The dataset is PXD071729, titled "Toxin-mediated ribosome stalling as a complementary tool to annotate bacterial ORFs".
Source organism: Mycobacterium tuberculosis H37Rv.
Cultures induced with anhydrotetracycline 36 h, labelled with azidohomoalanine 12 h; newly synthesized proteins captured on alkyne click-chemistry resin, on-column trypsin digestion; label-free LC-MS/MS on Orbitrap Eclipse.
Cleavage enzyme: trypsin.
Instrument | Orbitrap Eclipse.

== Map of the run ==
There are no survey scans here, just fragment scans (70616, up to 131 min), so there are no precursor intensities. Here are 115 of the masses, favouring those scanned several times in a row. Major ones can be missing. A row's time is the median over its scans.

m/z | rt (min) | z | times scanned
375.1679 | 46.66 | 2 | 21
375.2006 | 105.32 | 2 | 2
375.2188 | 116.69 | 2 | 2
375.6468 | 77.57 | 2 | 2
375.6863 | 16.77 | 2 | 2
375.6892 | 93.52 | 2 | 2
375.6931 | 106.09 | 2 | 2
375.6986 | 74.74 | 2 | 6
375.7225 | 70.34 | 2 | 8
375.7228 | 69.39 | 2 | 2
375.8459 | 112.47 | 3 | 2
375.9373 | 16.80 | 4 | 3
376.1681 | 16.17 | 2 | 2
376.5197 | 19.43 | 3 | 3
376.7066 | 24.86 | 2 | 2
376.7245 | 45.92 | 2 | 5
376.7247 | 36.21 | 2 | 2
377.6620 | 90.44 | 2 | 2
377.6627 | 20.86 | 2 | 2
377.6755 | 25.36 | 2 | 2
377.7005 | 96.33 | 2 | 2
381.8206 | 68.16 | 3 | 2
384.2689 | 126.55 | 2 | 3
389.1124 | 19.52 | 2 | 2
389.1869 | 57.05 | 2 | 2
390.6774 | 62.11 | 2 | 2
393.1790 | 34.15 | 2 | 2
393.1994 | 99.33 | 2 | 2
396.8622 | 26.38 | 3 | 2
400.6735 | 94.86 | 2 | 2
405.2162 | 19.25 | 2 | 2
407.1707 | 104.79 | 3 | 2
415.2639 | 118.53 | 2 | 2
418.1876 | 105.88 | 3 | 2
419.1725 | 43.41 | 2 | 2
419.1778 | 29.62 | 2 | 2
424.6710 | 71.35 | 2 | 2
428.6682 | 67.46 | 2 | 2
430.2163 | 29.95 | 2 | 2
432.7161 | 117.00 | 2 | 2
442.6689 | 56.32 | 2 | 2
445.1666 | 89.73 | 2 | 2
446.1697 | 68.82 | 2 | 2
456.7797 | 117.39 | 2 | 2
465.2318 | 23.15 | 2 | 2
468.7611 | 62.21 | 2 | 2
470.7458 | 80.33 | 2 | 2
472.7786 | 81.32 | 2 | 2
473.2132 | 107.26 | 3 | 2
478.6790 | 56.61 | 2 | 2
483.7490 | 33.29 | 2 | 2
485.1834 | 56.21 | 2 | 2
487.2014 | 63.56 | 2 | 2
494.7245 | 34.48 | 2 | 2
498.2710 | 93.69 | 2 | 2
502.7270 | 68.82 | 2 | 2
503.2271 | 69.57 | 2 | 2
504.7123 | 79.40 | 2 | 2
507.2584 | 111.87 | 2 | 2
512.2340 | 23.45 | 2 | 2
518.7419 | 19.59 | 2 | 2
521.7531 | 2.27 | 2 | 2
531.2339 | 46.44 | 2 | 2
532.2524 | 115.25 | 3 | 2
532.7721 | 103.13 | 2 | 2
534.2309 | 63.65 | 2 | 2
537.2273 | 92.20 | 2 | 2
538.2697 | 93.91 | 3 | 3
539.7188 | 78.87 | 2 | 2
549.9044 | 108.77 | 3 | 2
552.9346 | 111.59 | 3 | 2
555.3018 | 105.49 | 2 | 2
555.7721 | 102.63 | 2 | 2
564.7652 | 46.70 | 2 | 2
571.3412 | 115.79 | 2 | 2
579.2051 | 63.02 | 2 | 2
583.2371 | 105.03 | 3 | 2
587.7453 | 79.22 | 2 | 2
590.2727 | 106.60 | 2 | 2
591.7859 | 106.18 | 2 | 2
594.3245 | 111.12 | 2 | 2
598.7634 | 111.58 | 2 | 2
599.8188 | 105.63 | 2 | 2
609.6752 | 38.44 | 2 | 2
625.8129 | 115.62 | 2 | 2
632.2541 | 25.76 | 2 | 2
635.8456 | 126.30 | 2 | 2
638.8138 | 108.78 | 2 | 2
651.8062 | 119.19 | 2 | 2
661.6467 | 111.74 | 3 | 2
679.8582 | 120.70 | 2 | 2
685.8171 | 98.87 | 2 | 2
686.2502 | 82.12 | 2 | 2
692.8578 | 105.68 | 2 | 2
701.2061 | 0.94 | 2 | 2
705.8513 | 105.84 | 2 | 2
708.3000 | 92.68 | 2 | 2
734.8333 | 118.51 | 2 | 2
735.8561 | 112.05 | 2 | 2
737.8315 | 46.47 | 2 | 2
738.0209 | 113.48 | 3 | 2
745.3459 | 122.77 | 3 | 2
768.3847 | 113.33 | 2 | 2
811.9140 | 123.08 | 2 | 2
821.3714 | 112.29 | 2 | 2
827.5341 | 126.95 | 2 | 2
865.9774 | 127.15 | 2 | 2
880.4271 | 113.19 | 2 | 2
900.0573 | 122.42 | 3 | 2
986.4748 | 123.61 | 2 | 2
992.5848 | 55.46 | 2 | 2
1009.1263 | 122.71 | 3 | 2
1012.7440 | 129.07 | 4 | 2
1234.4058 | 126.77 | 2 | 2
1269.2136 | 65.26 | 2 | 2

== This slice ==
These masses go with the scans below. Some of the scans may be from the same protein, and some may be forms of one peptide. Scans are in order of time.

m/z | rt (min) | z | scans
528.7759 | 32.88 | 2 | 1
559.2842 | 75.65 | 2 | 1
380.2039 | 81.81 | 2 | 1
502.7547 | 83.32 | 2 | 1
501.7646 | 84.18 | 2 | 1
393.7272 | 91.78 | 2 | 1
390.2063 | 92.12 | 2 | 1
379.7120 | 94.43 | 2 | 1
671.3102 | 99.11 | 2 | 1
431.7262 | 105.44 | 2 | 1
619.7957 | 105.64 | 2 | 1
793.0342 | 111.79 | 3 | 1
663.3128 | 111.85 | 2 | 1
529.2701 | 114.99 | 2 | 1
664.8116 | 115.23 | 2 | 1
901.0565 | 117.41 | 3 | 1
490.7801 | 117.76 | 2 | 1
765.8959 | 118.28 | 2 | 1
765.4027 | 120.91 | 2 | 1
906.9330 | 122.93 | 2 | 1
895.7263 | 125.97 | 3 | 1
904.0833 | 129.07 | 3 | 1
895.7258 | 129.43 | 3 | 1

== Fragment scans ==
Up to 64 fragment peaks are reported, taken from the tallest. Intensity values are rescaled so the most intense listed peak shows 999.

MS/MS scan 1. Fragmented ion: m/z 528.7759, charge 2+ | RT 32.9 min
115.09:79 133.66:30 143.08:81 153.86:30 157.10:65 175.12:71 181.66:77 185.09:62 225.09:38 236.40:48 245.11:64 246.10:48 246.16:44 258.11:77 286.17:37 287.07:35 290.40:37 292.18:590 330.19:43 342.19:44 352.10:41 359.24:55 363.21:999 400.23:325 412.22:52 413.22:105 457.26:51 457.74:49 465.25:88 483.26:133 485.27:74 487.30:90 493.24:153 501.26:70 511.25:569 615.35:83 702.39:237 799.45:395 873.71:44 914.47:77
Peptide call: AADPSQQLAR
Conf.: 0.99
Fragment assignments: 115.09 -> a2, 143.08 -> b2, 175.12 -> y1, 246.16 -> y2, 258.11 -> b3, 359.24 -> y3, 400.23 -> y7 2+, 457.74 -> y8 2+, 487.30 -> y4, 615.35 -> y5, 702.39 -> y6, 799.45 -> y7, 914.47 -> y8

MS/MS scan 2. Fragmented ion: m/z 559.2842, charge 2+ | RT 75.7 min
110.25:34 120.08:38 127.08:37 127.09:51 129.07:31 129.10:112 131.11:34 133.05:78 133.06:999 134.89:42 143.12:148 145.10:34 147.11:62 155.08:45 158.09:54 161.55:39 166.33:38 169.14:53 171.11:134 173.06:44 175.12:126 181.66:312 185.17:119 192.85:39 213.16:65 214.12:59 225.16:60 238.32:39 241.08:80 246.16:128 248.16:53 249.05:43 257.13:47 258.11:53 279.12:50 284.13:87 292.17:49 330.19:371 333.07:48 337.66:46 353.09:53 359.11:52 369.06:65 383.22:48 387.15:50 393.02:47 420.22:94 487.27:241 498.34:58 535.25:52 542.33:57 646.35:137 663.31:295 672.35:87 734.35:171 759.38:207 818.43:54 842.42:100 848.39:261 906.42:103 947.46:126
Peptide call: VAVNAGADSTGR
Conf.: 0.99
Fragment assignments: 143.12 -> a2, 158.09 -> y1-NH3, 171.11 -> b2, 175.12 -> y1, 420.22 -> y4, 535.25 -> y5, 663.31 -> y7, 734.35 -> y8, 848.39 -> y9, 947.46 -> y10

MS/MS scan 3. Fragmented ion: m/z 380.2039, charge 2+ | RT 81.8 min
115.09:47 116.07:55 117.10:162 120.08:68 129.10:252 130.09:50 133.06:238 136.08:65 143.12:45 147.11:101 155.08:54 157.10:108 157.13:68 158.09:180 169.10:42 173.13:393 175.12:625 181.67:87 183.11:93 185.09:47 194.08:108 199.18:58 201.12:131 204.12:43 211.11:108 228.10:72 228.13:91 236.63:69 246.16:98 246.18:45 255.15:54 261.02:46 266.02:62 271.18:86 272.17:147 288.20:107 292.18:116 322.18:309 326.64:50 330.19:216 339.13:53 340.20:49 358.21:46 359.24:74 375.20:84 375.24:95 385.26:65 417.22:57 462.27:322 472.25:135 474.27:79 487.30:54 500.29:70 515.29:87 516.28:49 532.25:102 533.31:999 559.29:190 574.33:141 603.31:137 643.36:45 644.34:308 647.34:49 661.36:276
Peptide call: GVEVEAR
Conf.: 0.98
Fragment assignments: 129.10 -> a2, 157.10 -> b2, 158.09 -> y1-NH3, 175.12 -> y1, 246.16 -> y2, 375.20 -> y3, 474.27 -> y4, 603.31 -> y5
Probably mixed in: VQASSLR (2+), giving 228.13 -> b2, 288.20 -> y2, 375.24 -> y3, 462.27 -> y4, 533.31 -> y5, 661.36 -> y6

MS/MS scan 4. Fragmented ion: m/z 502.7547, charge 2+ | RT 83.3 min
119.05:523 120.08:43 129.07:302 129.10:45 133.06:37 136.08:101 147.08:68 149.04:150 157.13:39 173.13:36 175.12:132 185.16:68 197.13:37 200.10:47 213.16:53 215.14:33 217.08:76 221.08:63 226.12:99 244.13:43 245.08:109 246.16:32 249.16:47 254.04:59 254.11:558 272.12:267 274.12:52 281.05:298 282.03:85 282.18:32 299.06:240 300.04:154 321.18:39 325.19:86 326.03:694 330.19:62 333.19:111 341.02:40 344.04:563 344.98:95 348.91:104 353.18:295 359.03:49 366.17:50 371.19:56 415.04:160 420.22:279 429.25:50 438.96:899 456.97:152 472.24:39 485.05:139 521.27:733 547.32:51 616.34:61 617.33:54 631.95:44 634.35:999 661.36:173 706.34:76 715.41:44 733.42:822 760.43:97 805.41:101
Peptide call: DEVNTLSAR
Conf.: 0.90
Fragment assignments: 175.12 -> y1, 217.08 -> a2, 245.08 -> b2, 246.16 -> y2, 333.19 -> y3, 429.25 -> y4-NH3, 547.32 -> y5, 661.36 -> y6, 760.43 -> y7

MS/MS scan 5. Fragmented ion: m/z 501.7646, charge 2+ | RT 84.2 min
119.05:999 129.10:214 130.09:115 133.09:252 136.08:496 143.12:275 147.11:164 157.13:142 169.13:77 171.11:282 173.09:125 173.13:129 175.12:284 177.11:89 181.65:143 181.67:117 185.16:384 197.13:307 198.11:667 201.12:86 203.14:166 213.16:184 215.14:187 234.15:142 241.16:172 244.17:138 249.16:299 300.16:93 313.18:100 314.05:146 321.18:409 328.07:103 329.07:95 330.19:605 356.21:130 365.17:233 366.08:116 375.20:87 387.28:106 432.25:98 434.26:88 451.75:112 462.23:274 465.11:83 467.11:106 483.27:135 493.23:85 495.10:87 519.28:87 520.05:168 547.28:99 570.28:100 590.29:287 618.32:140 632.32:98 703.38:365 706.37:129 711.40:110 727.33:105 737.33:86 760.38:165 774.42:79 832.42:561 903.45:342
Peptide call: VAELQSAER
Conf.: 0.99
Fragment assignments: 143.12 -> a2, 171.11 -> b2, 175.12 -> y1, 300.16 -> b3, 375.20 -> y3, 462.23 -> y4, 590.29 -> y5, 703.38 -> y6, 832.42 -> y7, 903.45 -> y8

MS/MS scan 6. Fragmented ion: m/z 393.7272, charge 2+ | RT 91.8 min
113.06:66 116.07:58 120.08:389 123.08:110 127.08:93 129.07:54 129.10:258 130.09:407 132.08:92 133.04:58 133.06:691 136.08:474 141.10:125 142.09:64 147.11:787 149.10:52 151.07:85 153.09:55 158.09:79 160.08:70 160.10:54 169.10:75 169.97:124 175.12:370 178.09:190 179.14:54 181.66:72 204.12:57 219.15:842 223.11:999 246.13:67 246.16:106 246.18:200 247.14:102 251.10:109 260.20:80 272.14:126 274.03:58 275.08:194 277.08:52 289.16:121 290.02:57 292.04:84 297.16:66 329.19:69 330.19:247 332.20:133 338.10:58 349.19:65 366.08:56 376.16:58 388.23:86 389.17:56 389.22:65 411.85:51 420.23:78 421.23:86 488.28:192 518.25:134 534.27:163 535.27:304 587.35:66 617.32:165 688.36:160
Peptide call: AGAVVVDR
Conf.: 0.75
Other contenders: none of these, 0.25
Fragment assignments: 129.07 -> b2, 158.09 -> y1-NH3, 175.12 -> y1, 272.14 -> y2-H2O, 389.22 -> y3, 488.28 -> y4, 587.35 -> y5

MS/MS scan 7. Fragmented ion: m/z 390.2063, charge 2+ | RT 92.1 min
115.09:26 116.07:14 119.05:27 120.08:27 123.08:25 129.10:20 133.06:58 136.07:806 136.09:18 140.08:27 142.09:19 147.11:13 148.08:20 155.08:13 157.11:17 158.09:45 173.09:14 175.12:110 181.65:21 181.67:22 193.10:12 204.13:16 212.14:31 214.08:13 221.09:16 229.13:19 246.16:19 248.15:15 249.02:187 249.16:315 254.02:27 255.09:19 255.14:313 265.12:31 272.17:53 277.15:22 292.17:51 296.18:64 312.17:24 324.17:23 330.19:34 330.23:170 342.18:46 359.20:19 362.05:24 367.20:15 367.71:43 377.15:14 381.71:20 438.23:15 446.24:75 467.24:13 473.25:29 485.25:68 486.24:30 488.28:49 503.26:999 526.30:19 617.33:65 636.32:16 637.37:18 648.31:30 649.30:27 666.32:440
Peptide call: FVSSSPR
Conf.: 0.90
Fragment assignments: 120.08 -> immonium F, 157.11 -> y1-H2O, 158.09 -> y1-NH3, 175.12 -> y1, 255.14 -> y2-NH3, 272.17 -> y2, 342.18 -> y3-NH3, 359.20 -> y3, 446.24 -> y4

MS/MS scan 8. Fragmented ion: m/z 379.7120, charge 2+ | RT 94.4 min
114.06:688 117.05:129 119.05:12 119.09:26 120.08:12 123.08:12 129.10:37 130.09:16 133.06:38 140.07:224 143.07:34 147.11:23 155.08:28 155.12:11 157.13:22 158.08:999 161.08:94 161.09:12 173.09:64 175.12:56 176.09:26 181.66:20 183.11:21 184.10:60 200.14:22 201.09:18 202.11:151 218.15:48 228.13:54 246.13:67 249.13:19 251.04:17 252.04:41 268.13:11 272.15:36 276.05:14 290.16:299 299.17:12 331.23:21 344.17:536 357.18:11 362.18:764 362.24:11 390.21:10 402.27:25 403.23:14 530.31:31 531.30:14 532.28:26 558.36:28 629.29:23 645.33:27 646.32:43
Peptide call: no confident match

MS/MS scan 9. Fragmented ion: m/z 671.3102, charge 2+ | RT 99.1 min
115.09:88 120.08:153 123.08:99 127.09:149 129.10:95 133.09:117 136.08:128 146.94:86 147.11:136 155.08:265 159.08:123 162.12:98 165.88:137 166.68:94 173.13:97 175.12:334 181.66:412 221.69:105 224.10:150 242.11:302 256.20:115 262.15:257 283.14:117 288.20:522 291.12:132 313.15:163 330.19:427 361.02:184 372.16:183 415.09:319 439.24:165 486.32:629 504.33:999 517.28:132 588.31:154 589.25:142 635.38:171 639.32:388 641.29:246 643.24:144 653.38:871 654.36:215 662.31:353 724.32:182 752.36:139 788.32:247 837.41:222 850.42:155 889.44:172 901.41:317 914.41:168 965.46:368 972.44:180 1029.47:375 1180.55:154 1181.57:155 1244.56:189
Peptide call: PGSAGALM[Oxidation]SYESR
Conf.: 0.99
Fragment assignments: 127.09 -> a2, 136.08 -> immonium Y, 155.08 -> b2, 175.12 -> y1, 224.10 -> b3-H2O, 242.11 -> b3, 262.15 -> y2, 313.15 -> b4, 641.29 -> y5, 662.31 -> p-H2O 2+, 788.32 -> y6, 837.41 -> y7-CH4SO, 901.41 -> y7, 972.44 -> y8, 1029.47 -> y9, 1244.56 -> y12

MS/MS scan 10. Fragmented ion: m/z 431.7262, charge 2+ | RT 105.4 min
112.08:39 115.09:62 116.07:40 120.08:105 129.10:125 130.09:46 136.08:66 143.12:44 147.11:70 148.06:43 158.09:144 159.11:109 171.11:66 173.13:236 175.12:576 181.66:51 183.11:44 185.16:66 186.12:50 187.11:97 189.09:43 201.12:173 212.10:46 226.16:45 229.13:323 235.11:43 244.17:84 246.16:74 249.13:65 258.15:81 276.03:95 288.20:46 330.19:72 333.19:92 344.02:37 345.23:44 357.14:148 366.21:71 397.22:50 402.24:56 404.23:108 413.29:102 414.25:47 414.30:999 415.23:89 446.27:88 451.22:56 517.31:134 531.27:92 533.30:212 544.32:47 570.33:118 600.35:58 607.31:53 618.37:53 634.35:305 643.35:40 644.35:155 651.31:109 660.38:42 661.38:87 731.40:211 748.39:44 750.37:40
Peptide call: MPTSLSAR
Conf.: 0.99
Fragment assignments: 158.09 -> y1-NH3, 175.12 -> y1, 229.13 -> y2-NH3, 246.16 -> y2, 333.19 -> y3, 366.21 -> y7 2+, 446.27 -> y4, 533.30 -> y5, 634.35 -> y6, 731.40 -> y7

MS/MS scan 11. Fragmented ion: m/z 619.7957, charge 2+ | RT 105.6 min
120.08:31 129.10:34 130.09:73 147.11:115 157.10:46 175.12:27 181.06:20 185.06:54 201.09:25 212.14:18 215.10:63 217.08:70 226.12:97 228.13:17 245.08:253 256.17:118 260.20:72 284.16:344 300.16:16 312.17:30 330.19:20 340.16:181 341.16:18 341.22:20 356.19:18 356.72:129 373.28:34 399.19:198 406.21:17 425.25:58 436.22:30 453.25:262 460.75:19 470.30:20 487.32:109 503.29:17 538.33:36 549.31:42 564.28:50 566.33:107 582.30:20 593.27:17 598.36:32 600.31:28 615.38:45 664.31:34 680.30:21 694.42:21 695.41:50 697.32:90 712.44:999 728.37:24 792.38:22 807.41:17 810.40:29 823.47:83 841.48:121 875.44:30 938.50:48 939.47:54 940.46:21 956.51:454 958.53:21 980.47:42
Peptide call: EAVFQAEAAM[Oxidation]R
Conf.: 0.90
Fragment assignments: 120.08 -> immonium F, 175.12 -> y1, 201.09 -> b2, 300.16 -> b3, 593.27 -> y5, 600.31 -> y6-CH4SO, 664.31 -> y6, 728.37 -> y7-CH4SO, 792.38 -> y7, 875.44 -> y8-CH4SO

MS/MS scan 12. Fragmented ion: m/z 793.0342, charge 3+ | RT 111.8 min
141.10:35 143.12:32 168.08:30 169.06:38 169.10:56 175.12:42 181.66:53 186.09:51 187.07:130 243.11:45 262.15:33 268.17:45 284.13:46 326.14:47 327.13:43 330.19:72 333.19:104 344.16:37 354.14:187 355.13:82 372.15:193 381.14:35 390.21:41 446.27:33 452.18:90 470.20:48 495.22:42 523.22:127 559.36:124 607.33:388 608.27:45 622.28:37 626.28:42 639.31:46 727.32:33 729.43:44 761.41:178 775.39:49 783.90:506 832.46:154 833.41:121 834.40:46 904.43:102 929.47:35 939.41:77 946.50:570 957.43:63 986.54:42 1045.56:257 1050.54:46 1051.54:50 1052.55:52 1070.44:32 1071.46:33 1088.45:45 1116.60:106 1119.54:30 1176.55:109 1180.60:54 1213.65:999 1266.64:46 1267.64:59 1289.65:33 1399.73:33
Peptide call: QGDPLDTETMLGSQASNDQLEK
Conf.: 0.90
Fragment assignments: 168.08 -> b2-H2O, 169.06 -> b2-NH3, 186.09 -> b2, 381.14 -> b4-NH3, 608.27 -> b6-H2O, 626.28 -> b6, 727.32 -> b7, 833.41 -> y7, 904.43 -> y8, 939.41 -> b9-H2O, 957.43 -> b9, 1070.44 -> b10-H2O, 1088.45 -> b10, 1119.54 -> y10, 1176.55 -> y11, 1289.65 -> y12
Probably mixed in: QGGEPAVNASDLIASR (2+), giving 175.12 -> y1, 243.11 -> b3, 262.15 -> y2, 333.19 -> y3, 372.15 -> b4, 446.27 -> y4, 559.36 -> y5, 639.31 -> b7, 761.41 -> y7, 832.46 -> y8, 946.50 -> y9, 1045.56 -> y10, 1116.60 -> y11, 1213.65 -> y12, 1399.73 -> y14

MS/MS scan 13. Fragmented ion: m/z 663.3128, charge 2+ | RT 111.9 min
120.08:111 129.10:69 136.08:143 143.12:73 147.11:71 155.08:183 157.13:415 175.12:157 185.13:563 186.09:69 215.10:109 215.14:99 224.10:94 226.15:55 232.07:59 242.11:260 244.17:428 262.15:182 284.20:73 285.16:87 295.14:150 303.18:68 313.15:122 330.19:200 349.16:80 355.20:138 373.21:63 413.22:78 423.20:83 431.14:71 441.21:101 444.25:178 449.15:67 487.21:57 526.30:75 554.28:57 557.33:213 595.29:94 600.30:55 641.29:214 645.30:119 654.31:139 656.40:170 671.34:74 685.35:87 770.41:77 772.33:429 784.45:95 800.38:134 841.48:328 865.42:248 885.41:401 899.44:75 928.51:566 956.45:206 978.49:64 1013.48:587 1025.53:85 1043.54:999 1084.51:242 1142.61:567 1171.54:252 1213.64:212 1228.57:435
Against scan 9, this peptide measures about 15.99 Da lighter. Recurring here: that scan's b2, b3, b4, y1, y2 and y5. Shifted by that mass: scan 9's y6 to 772.33, y7 to 885.41, y8 to 956.45, y9 to 1013.48, y12 to 1228.57.
Peptide call: PGSAGALMSYESR
Conf.: 0.99
Fragment assignments: 136.08 -> immonium Y, 155.08 -> b2, 175.12 -> y1, 224.10 -> b3-H2O, 242.11 -> b3, 262.15 -> y2, 285.16 -> a4, 295.14 -> b4-H2O, 313.15 -> b4, 413.22 -> a6, 423.20 -> b6-H2O, 441.21 -> b6, 641.29 -> y5, 654.31 -> p-H2O 2+, 772.33 -> y6, 885.41 -> y7, 956.45 -> y8, 1013.48 -> y9, 1084.51 -> y10, 1171.54 -> y11, 1228.57 -> y12

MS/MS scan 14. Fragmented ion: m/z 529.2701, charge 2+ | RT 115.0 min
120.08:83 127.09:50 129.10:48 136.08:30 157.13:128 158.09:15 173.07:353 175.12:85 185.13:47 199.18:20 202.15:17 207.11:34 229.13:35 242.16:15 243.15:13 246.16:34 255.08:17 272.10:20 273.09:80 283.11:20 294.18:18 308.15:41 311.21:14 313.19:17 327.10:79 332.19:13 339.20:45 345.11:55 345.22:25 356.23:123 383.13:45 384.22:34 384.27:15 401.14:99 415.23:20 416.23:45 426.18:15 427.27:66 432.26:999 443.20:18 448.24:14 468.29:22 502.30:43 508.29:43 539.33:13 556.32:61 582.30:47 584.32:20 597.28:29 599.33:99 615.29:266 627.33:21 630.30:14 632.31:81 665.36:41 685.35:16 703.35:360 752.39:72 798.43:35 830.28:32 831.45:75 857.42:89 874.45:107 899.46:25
Peptide call: ASFSYGLNAK
Conf.: 0.90
Fragment assignments: 120.08 -> immonium F, 129.10 -> y1-H2O, 136.08 -> immonium Y, 332.19 -> y3, 427.27 -> y4-H2O, 502.30 -> y5, 665.36 -> y6, 752.39 -> y7, 899.46 -> y8

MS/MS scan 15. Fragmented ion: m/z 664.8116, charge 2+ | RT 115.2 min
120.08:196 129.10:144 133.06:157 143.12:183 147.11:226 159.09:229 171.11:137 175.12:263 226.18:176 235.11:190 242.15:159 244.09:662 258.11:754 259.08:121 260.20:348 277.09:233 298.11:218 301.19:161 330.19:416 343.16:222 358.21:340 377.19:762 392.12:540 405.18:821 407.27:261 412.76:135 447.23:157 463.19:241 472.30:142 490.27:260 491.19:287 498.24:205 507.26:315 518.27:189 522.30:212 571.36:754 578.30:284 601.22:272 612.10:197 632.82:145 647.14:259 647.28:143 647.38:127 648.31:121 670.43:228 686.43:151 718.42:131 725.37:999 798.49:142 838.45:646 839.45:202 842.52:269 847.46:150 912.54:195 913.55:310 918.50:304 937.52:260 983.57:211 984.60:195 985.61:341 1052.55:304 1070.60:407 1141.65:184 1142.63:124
Peptide call: M[Oxidation]EDVIFAGTSSR
Conf.: 0.99
Fragment assignments: 120.08 -> immonium F, 175.12 -> y1, 259.08 -> b2-H2O, 277.09 -> b2, 377.19 -> internal-FAGT, 392.12 -> b3, 463.19 -> a4, 491.19 -> b4, 507.26 -> y5, 518.27 -> y10-NH3 2+, 578.30 -> y6, 632.82 -> p-CH4SO 2+, 725.37 -> y7, 838.45 -> y8, 937.52 -> y9, 1052.55 -> y10

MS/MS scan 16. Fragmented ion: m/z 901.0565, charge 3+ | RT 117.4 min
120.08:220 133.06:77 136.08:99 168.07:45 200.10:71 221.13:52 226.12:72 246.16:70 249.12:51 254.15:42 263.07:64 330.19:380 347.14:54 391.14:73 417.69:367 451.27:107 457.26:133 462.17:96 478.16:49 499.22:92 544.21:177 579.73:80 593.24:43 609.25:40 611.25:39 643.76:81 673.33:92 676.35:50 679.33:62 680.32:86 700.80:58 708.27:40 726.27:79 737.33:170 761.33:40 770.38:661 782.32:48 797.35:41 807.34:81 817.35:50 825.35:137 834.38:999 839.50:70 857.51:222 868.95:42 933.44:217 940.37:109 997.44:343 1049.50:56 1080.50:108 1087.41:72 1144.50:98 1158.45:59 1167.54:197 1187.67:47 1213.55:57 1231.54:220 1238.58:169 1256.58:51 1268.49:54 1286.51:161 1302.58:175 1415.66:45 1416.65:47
Peptide call: FTC[Carbamidomethyl]TTDVDM[Oxidation]AQIASFYPGAM[Oxidation]SEAR
Conf.: 0.99
Fragment assignments: 120.08 -> immonium F, 136.08 -> immonium Y, 200.10 -> internal-AQ, 221.13 -> a2, 226.12 -> internal-PGA, 246.16 -> y2, 249.12 -> b2, 263.07 -> internal-DM[Oxidation], 347.14 -> internal-M[Oxidation]AQ, 391.14 -> b3-H2O, 417.69 -> y8 2+, 462.17 -> internal-DM[Oxidation]AQ, 478.16 -> internal-C[Carbamidomethyl]TTD, 499.22 -> y9 2+, 593.24 -> b5-H2O, 611.25 -> b5, 673.33 -> y7-CH4SO, 708.27 -> b6-H2O, 726.27 -> b6, 737.33 -> y7, 770.38 -> y8-CH4SO, 797.35 -> a7, 807.34 -> b7-H2O, 817.35 -> y8-NH3, 825.35 -> b7, 834.38 -> y8, 933.44 -> y9-CH4SO, 940.37 -> b8, 997.44 -> y9, 1087.41 -> b9, 1144.50 -> y10, 1158.45 -> b10, 1167.54 -> y11-CH4SO, 1213.55 -> y11-H2O, 1231.54 -> y11, 1238.58 -> y12-CH4SO, 1268.49 -> b11-H2O, 1286.51 -> b11, 1302.58 -> y12, 1415.66 -> y13

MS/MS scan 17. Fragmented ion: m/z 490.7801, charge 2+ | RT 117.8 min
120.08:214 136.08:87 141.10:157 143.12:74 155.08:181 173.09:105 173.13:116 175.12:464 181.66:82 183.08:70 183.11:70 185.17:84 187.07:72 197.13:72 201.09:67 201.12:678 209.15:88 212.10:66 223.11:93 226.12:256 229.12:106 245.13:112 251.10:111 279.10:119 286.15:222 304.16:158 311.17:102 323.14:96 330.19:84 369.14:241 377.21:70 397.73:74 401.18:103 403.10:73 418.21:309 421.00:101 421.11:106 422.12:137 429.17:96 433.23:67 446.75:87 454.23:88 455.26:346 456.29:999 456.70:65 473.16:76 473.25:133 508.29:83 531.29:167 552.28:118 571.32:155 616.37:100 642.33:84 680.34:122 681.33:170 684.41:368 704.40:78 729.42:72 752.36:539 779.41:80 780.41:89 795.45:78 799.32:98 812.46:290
Peptide call: APQLDPALR
Conf.: 0.99
Fragment assignments: 141.10 -> a2, 175.12 -> y1, 397.73 -> y7-H2O 2+, 446.75 -> y8-NH3 2+, 454.23 -> internal-PQLD, 455.26 -> y8 2+, 456.29 -> y4, 571.32 -> y5, 684.41 -> y6, 795.45 -> y7-NH3, 812.46 -> y7

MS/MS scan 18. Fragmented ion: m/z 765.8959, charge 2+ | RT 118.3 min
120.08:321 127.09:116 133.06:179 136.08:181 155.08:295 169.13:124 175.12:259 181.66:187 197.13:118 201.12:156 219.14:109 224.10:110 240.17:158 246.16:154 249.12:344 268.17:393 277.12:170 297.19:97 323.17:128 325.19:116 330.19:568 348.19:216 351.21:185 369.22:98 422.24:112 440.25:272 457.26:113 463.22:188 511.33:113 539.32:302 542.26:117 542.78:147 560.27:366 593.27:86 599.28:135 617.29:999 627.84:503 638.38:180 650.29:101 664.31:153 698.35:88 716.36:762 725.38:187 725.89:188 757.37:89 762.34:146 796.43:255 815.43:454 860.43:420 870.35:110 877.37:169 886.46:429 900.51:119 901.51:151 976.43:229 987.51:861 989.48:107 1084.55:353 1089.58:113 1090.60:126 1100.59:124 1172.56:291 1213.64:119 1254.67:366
Peptide call: FEPGITAVVGPN[Deamidated]GSGK
Conf.: 0.98
Fragment assignments: 120.08 -> immonium F, 127.09 -> internal-PG-CO, 155.08 -> internal-PG, 249.12 -> a2, 268.17 -> internal-PGI, 277.12 -> b2, 348.19 -> y4, 369.22 -> internal-PGIT, 440.25 -> internal-PGITA, 463.22 -> y5, 539.32 -> internal-PGITAV, 542.26 -> y6-H2O, 560.27 -> y6, 599.28 -> y7-H2O, 617.29 -> y7, 627.84 -> y14 2+, 698.35 -> b7-H2O, 716.36 -> b7, 757.37 -> p-NH3 2+, 815.43 -> b8, 886.46 -> y10, 987.51 -> y11, 1100.59 -> y12, 1254.67 -> y14

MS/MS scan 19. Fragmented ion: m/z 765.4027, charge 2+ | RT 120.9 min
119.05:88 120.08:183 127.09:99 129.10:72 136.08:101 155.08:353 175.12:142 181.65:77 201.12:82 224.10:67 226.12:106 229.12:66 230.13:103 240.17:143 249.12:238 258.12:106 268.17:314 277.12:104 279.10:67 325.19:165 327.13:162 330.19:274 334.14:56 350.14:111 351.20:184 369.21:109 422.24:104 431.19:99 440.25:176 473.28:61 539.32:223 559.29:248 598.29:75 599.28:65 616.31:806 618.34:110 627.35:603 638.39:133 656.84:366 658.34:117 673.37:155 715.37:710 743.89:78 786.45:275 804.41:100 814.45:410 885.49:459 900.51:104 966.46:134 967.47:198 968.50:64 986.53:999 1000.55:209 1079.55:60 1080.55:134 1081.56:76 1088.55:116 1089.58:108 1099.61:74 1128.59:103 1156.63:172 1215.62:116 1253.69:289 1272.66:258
Against scan 18, the neutral mass is about 0.99 Da lighter. The peaks in common include that scan's b2. Shifted by that mass: scan 18's y6 to 559.29, y7 to 616.31, y10 to 885.49, y11 to 986.53, y12 to 1099.61.
Peptide call: FEPGITAVVGPNGSGK
Conf.: 0.99
Fragment assignments: 120.08 -> immonium F, 127.09 -> internal-PG-CO, 129.10 -> y1-H2O, 155.08 -> internal-PG, 249.12 -> a2, 268.17 -> internal-PGI, 277.12 -> b2, 369.21 -> internal-PGIT, 431.19 -> b4, 440.25 -> internal-PGITA, 539.32 -> internal-PGITAV, 559.29 -> y6, 598.29 -> y7-H2O, 599.28 -> y7-NH3, 616.31 -> y7, 618.34 -> y14-H2O 2+, 627.35 -> y14 2+, 715.37 -> y8, 814.45 -> y9, 885.49 -> y10, 986.53 -> y11, 1099.61 -> y12, 1156.63 -> y13, 1253.69 -> y14
Probably mixed in: AWGSQDVIEAQVAR (2+), giving 175.12 -> y1, 258.12 -> b2, 473.28 -> y4, 673.37 -> y6, 786.45 -> y7, 1000.55 -> y9, 1272.66 -> y12

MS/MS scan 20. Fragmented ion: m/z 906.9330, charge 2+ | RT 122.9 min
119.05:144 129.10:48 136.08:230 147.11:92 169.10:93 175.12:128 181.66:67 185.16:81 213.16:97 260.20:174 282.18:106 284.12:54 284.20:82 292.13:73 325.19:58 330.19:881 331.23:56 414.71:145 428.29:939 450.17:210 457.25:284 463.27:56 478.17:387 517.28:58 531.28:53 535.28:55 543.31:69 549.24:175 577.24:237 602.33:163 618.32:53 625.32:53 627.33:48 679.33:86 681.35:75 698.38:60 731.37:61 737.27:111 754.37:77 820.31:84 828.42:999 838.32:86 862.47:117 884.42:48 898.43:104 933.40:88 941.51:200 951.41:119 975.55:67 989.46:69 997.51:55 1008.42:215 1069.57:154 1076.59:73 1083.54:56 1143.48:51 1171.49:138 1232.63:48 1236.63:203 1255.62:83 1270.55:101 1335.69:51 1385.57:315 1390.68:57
Peptide call: [Gln->pyro-Glu]-QDNHVC[Carbamidomethyl]TLGYVDPALK
Conf.: 0.99
Fragment assignments: 129.10 -> y1-H2O, 136.08 -> immonium Y, 147.11 -> y1, 169.10 -> internal-PA, 260.20 -> y2, 282.18 -> internal-PAL, 284.12 -> internal-DPA, 331.23 -> y3, 428.29 -> y4, 450.17 -> a4, 478.17 -> b4, 543.31 -> y5, 549.24 -> a5, 577.24 -> b5, 737.27 -> b6, 820.31 -> b7-H2O, 838.32 -> b7, 862.47 -> y8, 898.43 -> p-NH3 2+, 951.41 -> b8, 975.55 -> y9, 1008.42 -> b9, 1076.59 -> y10, 1143.48 -> a10, 1171.49 -> b10, 1236.63 -> y11, 1270.55 -> b11, 1335.69 -> y12, 1385.57 -> b12

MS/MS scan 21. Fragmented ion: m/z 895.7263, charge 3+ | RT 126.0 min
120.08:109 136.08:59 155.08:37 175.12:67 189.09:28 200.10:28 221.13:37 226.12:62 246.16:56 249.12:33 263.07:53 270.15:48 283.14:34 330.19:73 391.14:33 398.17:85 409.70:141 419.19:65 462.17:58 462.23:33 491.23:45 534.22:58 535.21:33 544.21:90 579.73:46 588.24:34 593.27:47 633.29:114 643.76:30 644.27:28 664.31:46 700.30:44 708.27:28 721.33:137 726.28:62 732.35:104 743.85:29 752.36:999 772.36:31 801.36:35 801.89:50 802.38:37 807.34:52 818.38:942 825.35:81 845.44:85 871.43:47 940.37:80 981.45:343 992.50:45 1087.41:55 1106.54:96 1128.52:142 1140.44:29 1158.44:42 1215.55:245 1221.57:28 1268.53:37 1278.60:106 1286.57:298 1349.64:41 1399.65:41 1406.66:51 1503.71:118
Relative to scan 16, this peptide measures about 15.99 Da lighter. The peaks in common include that scan's b2, b6, b7, b8, b9, b10 and y2. Moved by the same mass, divided by the ion's charge: scan 16's y7 to 721.33, y8 to 818.38, y8 2+ to 409.70, y9 to 981.45, y9 2+ to 491.23.
Peptide call: FTC[Carbamidomethyl]TTDVDM[Oxidation]AQIASFYPGAMSEAR
Conf.: 0.99
Fragment assignments: 120.08 -> immonium F, 136.08 -> immonium Y, 155.08 -> internal-PG, 175.12 -> y1, 200.10 -> internal-AQ, 221.13 -> a2, 226.12 -> internal-PGA, 246.16 -> y2, 249.12 -> b2, 263.07 -> internal-DM[Oxidation], 391.14 -> b3-H2O, 409.70 -> y8 2+, 462.17 -> internal-DM[Oxidation]AQ, 462.23 -> y4, 491.23 -> y9 2+, 593.27 -> y5, 664.31 -> y6, 708.27 -> b6-H2O, 721.33 -> y7, 726.28 -> b6, 801.36 -> y8-NH3, 807.34 -> b7-H2O, 818.38 -> y8, 825.35 -> b7, 940.37 -> b8, 981.45 -> y9, 1087.41 -> b9, 1128.52 -> y10, 1140.44 -> b10-H2O, 1158.44 -> b10, 1215.55 -> y11

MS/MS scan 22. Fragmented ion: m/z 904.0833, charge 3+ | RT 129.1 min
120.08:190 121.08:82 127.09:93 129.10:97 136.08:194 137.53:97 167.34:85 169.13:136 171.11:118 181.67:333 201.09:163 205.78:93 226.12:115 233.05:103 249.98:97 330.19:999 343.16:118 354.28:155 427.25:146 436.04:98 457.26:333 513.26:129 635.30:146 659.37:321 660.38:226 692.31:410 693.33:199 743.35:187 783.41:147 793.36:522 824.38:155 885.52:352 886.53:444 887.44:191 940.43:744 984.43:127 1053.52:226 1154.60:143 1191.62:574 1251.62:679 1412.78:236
Peptide call: AELGGDLSGGYYM[Oxidation]QPTIFTGTNNMR isolated at M+1
Conf.: 0.90
Fragment assignments: 120.08 -> immonium F, 136.08 -> immonium Y, 201.09 -> b2, 343.16 -> internal-LGGD, 635.30 -> y5, 692.31 -> y6, 743.35 -> b8, 793.36 -> y7, 940.43 -> y8, 1053.52 -> y9, 1251.62 -> y11

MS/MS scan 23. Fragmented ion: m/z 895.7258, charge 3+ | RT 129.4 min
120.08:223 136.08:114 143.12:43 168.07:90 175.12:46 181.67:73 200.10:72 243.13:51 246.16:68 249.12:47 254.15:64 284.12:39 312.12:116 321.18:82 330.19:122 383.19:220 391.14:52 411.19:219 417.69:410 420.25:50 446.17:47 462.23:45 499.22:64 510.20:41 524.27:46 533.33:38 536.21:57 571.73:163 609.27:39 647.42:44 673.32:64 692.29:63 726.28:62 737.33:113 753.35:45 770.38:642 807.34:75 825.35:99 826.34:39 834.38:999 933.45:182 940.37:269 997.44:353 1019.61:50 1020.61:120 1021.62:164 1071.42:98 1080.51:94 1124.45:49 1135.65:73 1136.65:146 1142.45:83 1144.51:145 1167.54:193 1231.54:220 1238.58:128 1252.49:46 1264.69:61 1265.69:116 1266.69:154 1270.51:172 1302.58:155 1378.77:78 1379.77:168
The same precursor as scan 21, but 3 min later. A modification may sit on another residue here, which would move the fragments between the two sites. Recurring here: scan 21's b2, b6, b7, b8, y1, y2 and y4.
Peptide call: FTC[Carbamidomethyl]TTDVDMAQIASFYPGAM[Oxidation]SEAR
Conf.: 0.99
Fragment assignments: 120.08 -> immonium F, 136.08 -> immonium Y, 175.12 -> y1, 200.10 -> internal-AQ, 246.16 -> y2, 249.12 -> b2, 391.14 -> b3-H2O, 417.69 -> y8 2+, 446.17 -> internal-DMAQ, 462.23 -> y4, 499.22 -> y9 2+, 510.20 -> b4, 609.27 -> y5, 673.32 -> y7-CH4SO, 726.28 -> b6, 737.33 -> y7, 770.38 -> y8-CH4SO, 807.34 -> b7-H2O, 825.35 -> b7, 834.38 -> y8, 933.45 -> y9-CH4SO, 940.37 -> b8, 997.44 -> y9, 1071.42 -> b9, 1080.51 -> y10-CH4SO, 1124.45 -> b10-H2O, 1142.45 -> b10, 1144.51 -> y10, 1167.54 -> y11-CH4SO, 1231.54 -> y11, 1238.58 -> y12-CH4SO, 1252.49 -> b11-H2O, 1270.51 -> b11, 1302.58 -> y12

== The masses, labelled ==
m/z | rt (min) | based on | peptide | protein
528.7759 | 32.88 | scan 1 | AADPSQQLAR | adoK
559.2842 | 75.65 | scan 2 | VAVNAGADSTGR | Rv0023
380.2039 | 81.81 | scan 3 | GVEVEAR | smc
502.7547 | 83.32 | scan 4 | DEVNTLSAR | smc
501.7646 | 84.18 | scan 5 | VAELQSAER | smc
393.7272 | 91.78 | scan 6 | AGAVVVDR (uncertain) | Rv0023, if the peptide is right
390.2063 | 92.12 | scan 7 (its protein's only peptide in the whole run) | FVSSSPR | Uncharacterized protein (A0A916L7K7) (rests on one peptide)
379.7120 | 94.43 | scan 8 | no label | -
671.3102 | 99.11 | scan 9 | PGSAGALM[Oxidation]SYESR | Rv0458
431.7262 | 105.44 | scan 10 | MPTSLSAR | Rv0023
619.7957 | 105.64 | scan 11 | EAVFQAEAAM[Oxidation]R | smc
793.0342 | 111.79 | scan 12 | QGDPLDTETMLGSQASNDQLEK | Rv0458
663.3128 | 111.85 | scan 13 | PGSAGALMSYESR | Rv0458
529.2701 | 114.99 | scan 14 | ASFSYGLNAK | icd-1
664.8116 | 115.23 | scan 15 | M[Oxidation]EDVIFAGTSSR | smc
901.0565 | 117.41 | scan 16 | FTC[Carbamidomethyl]TTDVDM[Oxidation]AQIASFYPGAM[Oxidation]SEAR | adoK
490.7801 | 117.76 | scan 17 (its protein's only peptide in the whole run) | APQLDPALR | Possible conserved membrane protein (O69663) (rests on one peptide)
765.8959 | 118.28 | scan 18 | FEPGITAVVGPN[Deamidated]GSGK | smc
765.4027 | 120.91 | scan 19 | FEPGITAVVGPNGSGK | smc
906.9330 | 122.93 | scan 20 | [Gln->pyro-Glu]-QDNHVC[Carbamidomethyl]TLGYVDPALK | Rv1815 (or a close relative)
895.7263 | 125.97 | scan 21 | FTC[Carbamidomethyl]TTDVDM[Oxidation]AQIASFYPGAMSEAR | adoK
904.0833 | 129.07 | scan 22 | AELGGDLSGGYYM[Oxidation]QPTIFTGTNNMR isolated at M+1 | Rv0458
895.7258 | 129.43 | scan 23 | FTC[Carbamidomethyl]TTDVDMAQIASFYPGAM[Oxidation]SEAR | adoK

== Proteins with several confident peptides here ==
- Scans 1, 16, 21 and 23: 2 peptides of Adenosine kinase (adoK, P9WID5). These scans cover residues 102-125 and 167-176 of its 324 residues.
- Scans 2 and 10: 2 peptides of Uncharacterized HTH-type transcriptional regulator Rv0023 (Rv0023, P9WMI3). These scans cover residues 158-169 and 188-195 of its 256 residues. Scan 6 may belong here too.
- Scans 3, 4, 5, 11, 15, 18 and 19: 6 peptides of Chromosome partition protein Smc (smc, P9WGF3). These scans cover residues 22-37, 61-72, 242-252, 469-477, 794-800 and 892-900 of its 1205 residues.
- Scans 9, 12, 13 and 22: 3 peptides of Probable aldehyde dehydrogenase (Rv0458, P9WNY1). These scans cover residues 7-19, 331-352 and 374-398 of its 507 residues.